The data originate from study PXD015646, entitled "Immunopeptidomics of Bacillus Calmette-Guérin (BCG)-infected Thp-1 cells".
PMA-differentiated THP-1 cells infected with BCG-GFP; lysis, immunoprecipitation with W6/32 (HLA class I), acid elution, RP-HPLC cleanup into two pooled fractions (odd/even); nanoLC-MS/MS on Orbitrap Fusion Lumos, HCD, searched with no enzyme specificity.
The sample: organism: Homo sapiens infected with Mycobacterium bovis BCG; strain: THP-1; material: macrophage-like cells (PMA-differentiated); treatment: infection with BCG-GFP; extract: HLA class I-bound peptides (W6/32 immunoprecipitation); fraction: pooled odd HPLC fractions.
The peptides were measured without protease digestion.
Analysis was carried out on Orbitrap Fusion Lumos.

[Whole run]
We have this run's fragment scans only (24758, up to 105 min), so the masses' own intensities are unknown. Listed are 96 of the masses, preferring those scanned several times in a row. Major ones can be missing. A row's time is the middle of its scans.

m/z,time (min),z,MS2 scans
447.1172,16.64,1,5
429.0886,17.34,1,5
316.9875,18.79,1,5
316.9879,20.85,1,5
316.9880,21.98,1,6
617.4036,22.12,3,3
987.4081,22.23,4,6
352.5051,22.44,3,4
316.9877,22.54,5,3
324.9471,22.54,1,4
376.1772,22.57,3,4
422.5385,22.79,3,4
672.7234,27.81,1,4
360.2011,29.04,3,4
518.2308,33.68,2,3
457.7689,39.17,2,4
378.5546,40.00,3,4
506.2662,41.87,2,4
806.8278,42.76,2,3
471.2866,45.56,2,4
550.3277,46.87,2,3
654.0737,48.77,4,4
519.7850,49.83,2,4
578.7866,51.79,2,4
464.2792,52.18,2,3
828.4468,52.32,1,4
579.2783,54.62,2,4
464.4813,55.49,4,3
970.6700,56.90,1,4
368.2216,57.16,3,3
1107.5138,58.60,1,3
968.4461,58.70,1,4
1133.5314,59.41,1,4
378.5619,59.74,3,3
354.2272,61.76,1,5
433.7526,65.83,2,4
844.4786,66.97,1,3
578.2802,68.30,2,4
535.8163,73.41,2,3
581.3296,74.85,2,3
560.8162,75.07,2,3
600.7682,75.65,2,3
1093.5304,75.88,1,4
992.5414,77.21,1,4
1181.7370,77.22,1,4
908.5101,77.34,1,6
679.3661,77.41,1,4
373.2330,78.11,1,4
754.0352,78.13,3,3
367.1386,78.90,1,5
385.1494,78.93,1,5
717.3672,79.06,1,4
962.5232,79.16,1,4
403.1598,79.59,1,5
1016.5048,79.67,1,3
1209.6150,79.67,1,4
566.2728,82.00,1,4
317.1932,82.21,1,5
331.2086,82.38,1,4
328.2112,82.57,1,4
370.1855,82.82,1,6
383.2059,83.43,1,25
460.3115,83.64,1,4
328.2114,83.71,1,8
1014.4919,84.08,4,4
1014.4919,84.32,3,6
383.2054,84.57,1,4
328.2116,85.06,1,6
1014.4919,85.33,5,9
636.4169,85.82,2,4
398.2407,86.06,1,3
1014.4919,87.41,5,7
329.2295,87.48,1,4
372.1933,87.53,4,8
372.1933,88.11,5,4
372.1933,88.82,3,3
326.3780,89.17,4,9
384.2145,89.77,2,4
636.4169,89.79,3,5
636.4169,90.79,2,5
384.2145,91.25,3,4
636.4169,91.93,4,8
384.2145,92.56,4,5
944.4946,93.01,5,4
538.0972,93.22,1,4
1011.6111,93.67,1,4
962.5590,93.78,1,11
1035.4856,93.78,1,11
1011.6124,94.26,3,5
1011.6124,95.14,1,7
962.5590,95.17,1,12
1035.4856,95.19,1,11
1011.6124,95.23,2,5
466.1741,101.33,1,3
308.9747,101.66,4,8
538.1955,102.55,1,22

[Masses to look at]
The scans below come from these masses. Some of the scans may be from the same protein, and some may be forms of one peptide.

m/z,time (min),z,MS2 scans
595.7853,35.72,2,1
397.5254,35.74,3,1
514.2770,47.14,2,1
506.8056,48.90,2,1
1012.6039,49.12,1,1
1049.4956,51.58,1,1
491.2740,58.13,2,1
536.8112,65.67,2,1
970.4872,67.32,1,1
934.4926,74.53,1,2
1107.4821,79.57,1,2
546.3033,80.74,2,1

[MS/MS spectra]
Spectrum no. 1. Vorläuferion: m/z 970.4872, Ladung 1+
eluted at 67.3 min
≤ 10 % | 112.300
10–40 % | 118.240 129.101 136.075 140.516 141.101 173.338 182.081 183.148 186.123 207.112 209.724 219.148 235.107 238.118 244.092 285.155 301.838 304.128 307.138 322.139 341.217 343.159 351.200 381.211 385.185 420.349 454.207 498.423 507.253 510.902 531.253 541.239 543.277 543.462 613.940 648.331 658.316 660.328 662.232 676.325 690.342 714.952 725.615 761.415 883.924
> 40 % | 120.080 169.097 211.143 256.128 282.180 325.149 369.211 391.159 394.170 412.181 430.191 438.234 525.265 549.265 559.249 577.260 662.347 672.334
Marked peaks: y1 +Y at 182.08, b2 +IP at 211.14, b3 +A at 282.18, b4 +S at 369.21, b6 +SS at 543.28, b7 +F at 690.34, b4-H2O at 351.20, b5-H2O at 438.23, b6-H2O at 525.27, b7-H2O at 672.33, a2 at 183.15, a4 at 341.22, a7 at 662.35, internal PAS-H2O at 238.12, internal PAS at 256.13, internal SSF-H2O at 304.13, internal SSF at 322.14, internal PASS at 343.16, internal PASSS at 430.19, internal PASSSF at 577.26, imm F at 120.08, imm Y at 136.08
Proposed sequence: IPASSSFVY
Conf.: 99%
Protein: Gigaxonin (GAN, Q9H2C0, Homo sapiens)

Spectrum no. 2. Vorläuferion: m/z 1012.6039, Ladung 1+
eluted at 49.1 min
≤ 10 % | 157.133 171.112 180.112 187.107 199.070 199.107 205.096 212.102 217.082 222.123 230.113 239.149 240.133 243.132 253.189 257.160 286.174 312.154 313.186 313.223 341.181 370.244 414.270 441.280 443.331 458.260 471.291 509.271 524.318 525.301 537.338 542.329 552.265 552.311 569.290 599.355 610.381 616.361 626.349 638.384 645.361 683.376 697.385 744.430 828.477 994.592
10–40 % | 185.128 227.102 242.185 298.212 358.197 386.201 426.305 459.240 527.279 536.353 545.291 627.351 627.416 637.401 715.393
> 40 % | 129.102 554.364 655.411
Marked peaks: y3 +PEL at 358.20, y4 +T at 459.24, y6 +KQ at 715.39, y7 +I at 828.48, b2 +IA at 185.13, b3 +I at 298.21, b4 +K at 426.31, b5 +Q at 554.36, b6 +T at 655.41, y2-H2O at 243.13, y5-H2O at 569.29, y6-H2O at 697.39, b5-H2O at 536.35, b5-NH3 at 537.34, b6-H2O at 637.40, b6-NH3 at 638.38, a2 at 157.13, a6 at 627.42, p-H2O at 994.59, internal TP-CO at 171.11, internal TP at 199.11, internal QT-H2O at 212.10, internal PE at 227.10, internal QT at 230.11, internal IK at 242.19, internal KQ at 257.16, internal AIK at 313.22, internal IKQ at 370.24, internal AIKQ at 441.28, internal IKQT at 471.29
Proposed sequence: IAIKQTPEL
Conf.: 99%
Protein: ADAM DEC1 (ADAMDEC1, O15204, Homo sapiens)

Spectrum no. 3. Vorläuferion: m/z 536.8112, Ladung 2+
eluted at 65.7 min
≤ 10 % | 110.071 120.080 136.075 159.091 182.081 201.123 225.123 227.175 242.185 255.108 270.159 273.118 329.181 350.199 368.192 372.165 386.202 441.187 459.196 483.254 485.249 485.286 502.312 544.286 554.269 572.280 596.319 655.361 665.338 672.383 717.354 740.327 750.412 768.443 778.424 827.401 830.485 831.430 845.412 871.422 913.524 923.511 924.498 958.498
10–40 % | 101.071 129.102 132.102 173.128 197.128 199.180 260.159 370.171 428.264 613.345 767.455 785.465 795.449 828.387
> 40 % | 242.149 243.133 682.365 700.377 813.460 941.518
Marked peaks: y1 +L at 132.10, y2 +Q at 260.16, y7 at 831.43, b2 +KL at 242.19, b3 +W at 428.26, b4 +G at 485.29, b5 +Q at 613.35, b6 +S at 700.38, b7 +I at 813.46, b8 +Q at 941.52, y2-H2O at 242.15, y2-NH3 at 243.13, b5-NH3 at 596.32, b6-H2O at 682.37, b7-H2O at 795.45, b8-H2O at 923.51, b8-NH3 at 924.50, a6 at 672.38, a7 at 785.47, a8 at 913.52, internal SI-CO at 173.13, internal SI at 201.12, internal GQS-H2O at 255.11, internal GQS at 273.12, internal QSI at 329.18, internal WGQ at 372.17, internal GQSI at 386.20, internal WGQS at 459.20, internal LWGQ at 485.25, imm Q at 101.07, imm W at 159.09
Proposed sequence: KLWGQSIQL
Conf.: 99%
Protein: Transcriptional protein SWT1 (SWT1, Q5T5J6, Homo sapiens)
Looks chimeric with: ILQSFIHDV, 2+, precursor 536.30. Ions: b2 at 227.18, y3 at 370.17, y4 at 483.25, y6 at 717.35, y7 at 845.41, y8 at 958.50

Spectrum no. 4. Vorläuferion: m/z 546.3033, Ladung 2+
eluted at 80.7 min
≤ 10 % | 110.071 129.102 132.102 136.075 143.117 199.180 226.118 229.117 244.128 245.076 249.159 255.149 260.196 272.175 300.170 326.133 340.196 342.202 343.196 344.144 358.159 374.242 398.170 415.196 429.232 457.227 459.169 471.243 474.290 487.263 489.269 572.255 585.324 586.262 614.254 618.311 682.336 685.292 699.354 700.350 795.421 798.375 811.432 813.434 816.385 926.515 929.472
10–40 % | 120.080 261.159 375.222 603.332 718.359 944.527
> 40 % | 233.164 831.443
Marked peaks: y1 +L at 132.10, y2 +K at 260.20, y3 +D at 375.22, y4 +V at 474.29, y5 +E at 603.33, y6 +D at 718.36, y7 +L at 831.44, y8 +L at 944.53, b2 +FL at 261.16, b3 +L at 374.24, b4 +D at 489.27, b5 +E at 618.31, y5-H2O at 585.32, y6-H2O at 700.35, y7-H2O at 813.43, y8-H2O at 926.52, a2 at 233.16, internal LD at 229.12, internal DK at 244.13, internal DE at 245.08, internal DEV-H2O at 326.13, internal LLD at 342.20, internal VDK at 343.20, internal DEV at 344.14, internal LDE at 358.16, internal LDEV at 457.23, internal DEVD at 459.17, internal LLDE at 471.24, imm F at 120.08
Proposed sequence: FLLDEVDKL
Conf.: 99%
Protein: Lon protease homolog 2, peroxisomal (LONP2, Q86WA8, Homo sapiens)

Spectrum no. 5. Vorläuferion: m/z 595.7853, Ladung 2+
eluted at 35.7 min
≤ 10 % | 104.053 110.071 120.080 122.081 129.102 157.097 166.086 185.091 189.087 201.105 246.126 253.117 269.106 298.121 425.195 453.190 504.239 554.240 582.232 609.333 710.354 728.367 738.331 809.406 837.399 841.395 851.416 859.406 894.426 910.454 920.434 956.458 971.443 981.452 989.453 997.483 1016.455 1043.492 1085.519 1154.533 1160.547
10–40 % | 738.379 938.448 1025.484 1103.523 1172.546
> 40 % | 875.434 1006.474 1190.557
Marked peaks: y1 +F at 166.09, y2 +S at 253.12, y5 +RVT at 609.33, y6 +E at 738.38, y7 +H at 875.43, y8 +M at 1006.47, y9 +P at 1103.52, b2 +SP at 185.09, b4 +MH at 453.19, b5 +E at 582.23, b6 +R at 738.33, b7 +V at 837.40, b8 +T at 938.45, b9 +S at 1025.48, y8-NH3 at 989.45, y9-H2O at 1085.52, b3-H2O at 298.12, b8-H2O at 920.43, b9-H2O²⁺ at 504.24, a2 at 157.10, a4 at 425.20, a5 at 554.24, a7 at 809.41, a8 at 910.45, a9 at 997.48, p at 1190.56, internal TS at 189.09, internal MH at 269.11, imm M at 104.05, imm H at 110.07, imm F at 120.08
Proposed sequence: SPMHERVTSF
Conf.: 99%
Protein: Uncharacterized protein KIAA0930 (KIAA0930, Q6ICG6, Homo sapiens)

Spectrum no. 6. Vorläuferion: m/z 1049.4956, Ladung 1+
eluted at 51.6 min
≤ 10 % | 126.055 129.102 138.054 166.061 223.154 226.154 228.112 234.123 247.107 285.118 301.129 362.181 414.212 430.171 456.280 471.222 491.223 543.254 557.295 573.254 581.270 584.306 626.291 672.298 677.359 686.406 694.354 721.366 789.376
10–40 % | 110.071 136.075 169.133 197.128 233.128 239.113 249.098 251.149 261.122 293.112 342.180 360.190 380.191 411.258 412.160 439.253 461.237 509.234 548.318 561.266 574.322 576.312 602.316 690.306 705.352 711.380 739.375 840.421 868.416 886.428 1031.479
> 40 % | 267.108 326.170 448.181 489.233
Marked peaks: y3 +HEY at 448.18, y4 +I at 561.27, y5 +E at 690.31, y6 +V at 789.38, y7 +P at 886.43, b2 +YP at 261.12, b3 +V at 360.19, b4 +E at 489.23, b5 +I at 602.32, b6 +H at 739.38, b7 +E at 868.42, y2-H2O at 293.11, y3-H2O at 430.17, y4-H2O at 543.25, y5-H2O at 672.30, b4-H2O at 471.22, b5-H2O at 584.31, b6-H2O at 721.37, a2 at 233.13, a4 at 461.24, a5 at 574.32, a6 at 711.38, a7 at 840.42, p-H2O at 1031.48, internal PV-CO at 169.13, internal PV at 197.13, internal IH-CO at 223.15, internal HE-CO at 239.11, internal HE-H2O at 249.10, internal IH at 251.15, internal HE at 267.11, internal PVE at 326.17, internal EIH-H2O at 362.18, internal EIH at 380.19, internal PVEI at 439.25, internal EIHE at 509.23, internal PVEIH at 576.31, internal PVEIHE at 705.35, imm H at 110.07, imm Y at 136.08
Proposed sequence: YPVEIHEY
Conf.: 99%
Protein: Nuclear nucleic acid-binding protein C1D (C1D, Q13901, Homo sapiens)

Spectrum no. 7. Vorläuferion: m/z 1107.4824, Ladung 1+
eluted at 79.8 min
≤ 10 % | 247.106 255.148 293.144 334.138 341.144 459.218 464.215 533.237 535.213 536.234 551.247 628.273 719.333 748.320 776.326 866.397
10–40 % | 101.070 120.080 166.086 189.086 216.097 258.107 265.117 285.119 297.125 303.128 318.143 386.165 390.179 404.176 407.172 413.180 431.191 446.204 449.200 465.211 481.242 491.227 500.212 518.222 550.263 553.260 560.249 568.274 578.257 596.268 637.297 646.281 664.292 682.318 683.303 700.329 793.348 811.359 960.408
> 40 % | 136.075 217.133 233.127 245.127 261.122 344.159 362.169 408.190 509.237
Marked peaks: y1 +F at 166.09, y2 +M at 297.13, y8 at 960.41, b2 +FP at 245.13, b3 +Y at 408.19, b4 +T at 509.24, b5 +S at 596.27, b6 +S at 683.30, b7 +Q at 811.36, y3-H2O at 407.17, b4-H2O at 491.23, b5-H2O at 578.26, b7-H2O at 793.35, a2 at 217.13, a4 at 481.24, a5 at 568.27, internal SSQ-H2O at 285.12, internal SSQ at 303.13, internal PYT-H2O at 344.16, internal PYT at 362.17, internal TSSQ at 404.18, internal PYTS at 449.20, internal PYTSS at 536.23, internal PYTSSQ at 664.29, imm Q at 101.07, imm F at 120.08, imm Y at 136.08
Proposed sequence: FPYTSSQMF
Conf.: 99%
Protein: E3 SUMO-protein ligase PIAS1 (PIAS1, O75925, Homo sapiens)

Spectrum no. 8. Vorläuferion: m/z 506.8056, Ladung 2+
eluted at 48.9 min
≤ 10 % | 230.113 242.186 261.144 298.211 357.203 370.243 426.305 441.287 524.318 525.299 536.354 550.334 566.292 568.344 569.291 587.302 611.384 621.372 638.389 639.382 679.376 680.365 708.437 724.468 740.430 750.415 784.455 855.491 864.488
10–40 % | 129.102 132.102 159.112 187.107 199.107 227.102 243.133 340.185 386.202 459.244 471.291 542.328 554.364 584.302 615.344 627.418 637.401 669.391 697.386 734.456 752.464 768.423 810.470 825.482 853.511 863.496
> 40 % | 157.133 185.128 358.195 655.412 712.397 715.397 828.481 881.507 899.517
Same neutral mass as scan 2, at another charge and at about the same time. The peaks in common include scan 2's b3, b4, b5, b6, y3, y4, y6 and y7.
Marked peaks: y1 +L at 132.10, y2 +E at 261.14, y3 +P at 358.20, y4 +T at 459.24, y5 +Q at 587.30, y6 +K at 715.40, y7 +I at 828.48, y8 +A at 899.52, b2 +IA at 185.13, b3 +I at 298.21, b4 +K at 426.31, b5 +Q at 554.36, b6 +T at 655.41, b7 +P at 752.46, b8 +E at 881.51, y2-H2O at 243.13, y3-H2O at 340.19, y5-H2O at 569.29, y6-H2O at 697.39, y7-H2O at 810.47, b5-H2O at 536.35, b6-H2O at 637.40, b6-NH3 at 638.39, b7-H2O at 734.46, b8-H2O at 863.50, b8-NH3 at 864.49, a2 at 157.13, a6 at 627.42, a7 at 724.47, a8 at 853.51, internal TP at 199.11, internal PE at 227.10, internal QT at 230.11, internal IK at 242.19, internal IKQ at 370.24, internal IKQT at 471.29
Proposed sequence: IAIKQTPEL
Conf.: 99%
Protein: ADAM DEC1 (ADAMDEC1, O15204, Homo sapiens)

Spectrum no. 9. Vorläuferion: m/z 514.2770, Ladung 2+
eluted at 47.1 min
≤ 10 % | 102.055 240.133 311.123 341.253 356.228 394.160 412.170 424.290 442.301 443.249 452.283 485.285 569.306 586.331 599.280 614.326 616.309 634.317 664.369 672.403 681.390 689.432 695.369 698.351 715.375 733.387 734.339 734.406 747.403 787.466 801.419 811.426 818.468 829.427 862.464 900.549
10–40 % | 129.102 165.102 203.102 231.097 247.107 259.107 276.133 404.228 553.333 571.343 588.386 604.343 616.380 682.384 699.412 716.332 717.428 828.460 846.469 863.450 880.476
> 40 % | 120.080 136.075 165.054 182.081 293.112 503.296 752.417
Marked peaks: y1 +Y at 182.08, y2 +E at 311.12, y3 +T at 412.17, y6 +KVI at 752.42, y7 +Q at 880.48, b2 +FQ at 276.13, b3 +K at 404.23, b4 +V at 503.30, b5 +I at 616.38, b6 +T at 717.43, b7 +E at 846.47, y2-H2O at 293.11, y3-H2O at 394.16, y6-H2O at 734.41, y7-H2O at 862.46, y7-NH3 at 863.45, b2-NH3 at 259.11, b4-H2O at 485.29, b6-H2O at 699.41, b7-H2O at 828.46, a5 at 588.39, a6 at 689.43, internal TE-CO at 203.10, internal TE at 231.10, internal KVI at 341.25, internal QKV at 356.23, internal KVIT at 442.30, internal VITE at 443.25, imm E at 102.06, imm F at 120.08, imm Y at 136.08
Proposed sequence: FQKVITEY
Conf.: 99%
Protein: Staphylococcal nuclease domain-containing protein 1 (SND1, Q7KZF4, Homo sapiens)

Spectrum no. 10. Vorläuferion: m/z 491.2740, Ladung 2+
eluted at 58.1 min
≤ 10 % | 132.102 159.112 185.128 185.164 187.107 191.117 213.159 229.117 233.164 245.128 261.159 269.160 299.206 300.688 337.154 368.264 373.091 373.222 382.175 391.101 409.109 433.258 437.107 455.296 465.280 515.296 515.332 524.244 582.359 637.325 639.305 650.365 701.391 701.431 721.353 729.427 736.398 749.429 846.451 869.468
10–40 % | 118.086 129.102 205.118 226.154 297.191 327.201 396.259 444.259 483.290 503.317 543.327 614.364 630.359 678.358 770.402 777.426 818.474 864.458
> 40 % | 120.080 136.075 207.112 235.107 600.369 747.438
Marked peaks: y1 +V at 118.09, y2 +S at 205.12, y5 +KAV at 503.32, y6 +P at 600.37, y6²⁺ at 300.69, y7 +F at 747.44, y8 +A at 818.47, b2 +YA at 235.11, b3 +F at 382.18, b6 +PKA at 678.36, b7 +V at 777.43, b8 +S at 864.46, y2-H2O at 187.11, y6-H2O at 582.36, y7-H2O at 729.43, b8-H2O at 846.45, a2 at 207.11, a6 at 650.37, a7 at 749.43, internal PK at 226.15, internal FP at 245.13, internal PKA at 297.19, internal KAV at 299.21, internal FPK at 373.22, internal PKAV at 396.26, internal AFPK at 444.26, internal PKAVS at 483.29, imm F at 120.08, imm Y at 136.08
Proposed sequence: YAFPKAVSV
Conf.: 99%
Protein: Monocarboxylate transporter 4 (SLC16A3, O15427, Homo sapiens)

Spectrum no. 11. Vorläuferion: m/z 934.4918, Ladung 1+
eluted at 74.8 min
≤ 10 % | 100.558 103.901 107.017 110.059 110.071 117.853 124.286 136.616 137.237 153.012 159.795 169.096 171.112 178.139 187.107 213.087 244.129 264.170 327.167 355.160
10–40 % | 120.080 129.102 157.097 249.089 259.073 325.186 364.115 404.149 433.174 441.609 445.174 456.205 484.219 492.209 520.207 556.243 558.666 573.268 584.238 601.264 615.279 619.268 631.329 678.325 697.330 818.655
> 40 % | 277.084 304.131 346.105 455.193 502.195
Marked peaks: b2 +GV at 157.10, b3 +M[Oxidation] at 304.13, b4 +E at 433.17, b5 +S at 520.21, b6 +V at 619.27, b5-CH4SO at 456.21, b5-H2O at 502.20, b6-H2O at 601.26, a2 at 129.10, a5 at 492.21, internal M[Oxidation]ES-H2O at 346.11, internal M[Oxidation]ES at 364.12
Proposed sequence: GVM[Oxidation]ESVIAL
Conf.: 90%
Protein: Protein unc-45 homolog A (UNC45A, Q9H3U1, Homo sapiens)

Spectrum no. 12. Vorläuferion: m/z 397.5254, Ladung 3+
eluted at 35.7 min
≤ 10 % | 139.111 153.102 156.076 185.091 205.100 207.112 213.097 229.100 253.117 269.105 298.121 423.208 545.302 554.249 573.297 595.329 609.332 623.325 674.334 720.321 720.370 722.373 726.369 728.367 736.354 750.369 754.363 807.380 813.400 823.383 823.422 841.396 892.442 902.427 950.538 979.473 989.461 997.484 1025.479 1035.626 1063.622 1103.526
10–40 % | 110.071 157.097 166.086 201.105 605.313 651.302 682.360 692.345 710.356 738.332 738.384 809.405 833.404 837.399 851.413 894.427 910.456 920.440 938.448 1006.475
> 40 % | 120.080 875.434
The same neutral mass as scan 5, in a different charge state and at about the same time. The peaks in common include scan 5's b8, b9, y1, y2, y5, y7, y8 and y9.
Marked peaks: y1 +F at 166.09, y2 +S at 253.12, y5 +RVT at 609.33, y7 +HE at 875.43, y8 +M at 1006.48, y9 +P at 1103.53, b2 +SP at 185.09, b6 at 738.33, b7 +V at 837.40, b8 +T at 938.45, b9 +S at 1025.48, y6-H2O at 720.37, b3-H2O at 298.12, b6-H2O at 720.32, b8-H2O at 920.44, a2 at 157.10, a7 at 809.41, a8 at 910.46, a9 at 997.48, internal PM-CO at 201.11, internal PM at 229.10, internal MH at 269.11, internal HER at 423.21, internal MHER at 554.25, internal PMHER at 651.30, internal PMHERV at 750.37, imm H at 110.07, imm F at 120.08
Proposed sequence: SPMHERVTSF
Conf.: 99%
Protein: Uncharacterized protein KIAA0930 (KIAA0930, Q6ICG6, Homo sapiens)

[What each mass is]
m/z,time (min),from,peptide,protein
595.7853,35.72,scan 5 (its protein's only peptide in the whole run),SPMHERVTSF,KIAA0930 (rests on one peptide)
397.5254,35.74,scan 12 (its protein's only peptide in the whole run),SPMHERVTSF,KIAA0930 (rests on one peptide)
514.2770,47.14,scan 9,FQKVITEY,SND1
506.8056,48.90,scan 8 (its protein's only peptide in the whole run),IAIKQTPEL,ADAMDEC1 (rests on one peptide)
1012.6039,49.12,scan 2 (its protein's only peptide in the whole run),IAIKQTPEL,ADAMDEC1 (rests on one peptide)
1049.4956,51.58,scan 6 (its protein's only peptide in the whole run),YPVEIHEY,C1D (rests on one peptide)
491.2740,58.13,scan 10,YAFPKAVSV,SLC16A3
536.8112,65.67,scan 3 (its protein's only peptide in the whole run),KLWGQSIQL,SWT1 (rests on one peptide)
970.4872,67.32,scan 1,IPASSSFVY,GAN
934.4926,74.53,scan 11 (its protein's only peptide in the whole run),GVM[Oxidation]ESVIAL,UNC45A (rests on one peptide)
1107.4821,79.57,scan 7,FPYTSSQMF,PIAS1
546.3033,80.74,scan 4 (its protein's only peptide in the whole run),FLLDEVDKL,LONP2 (rests on one peptide)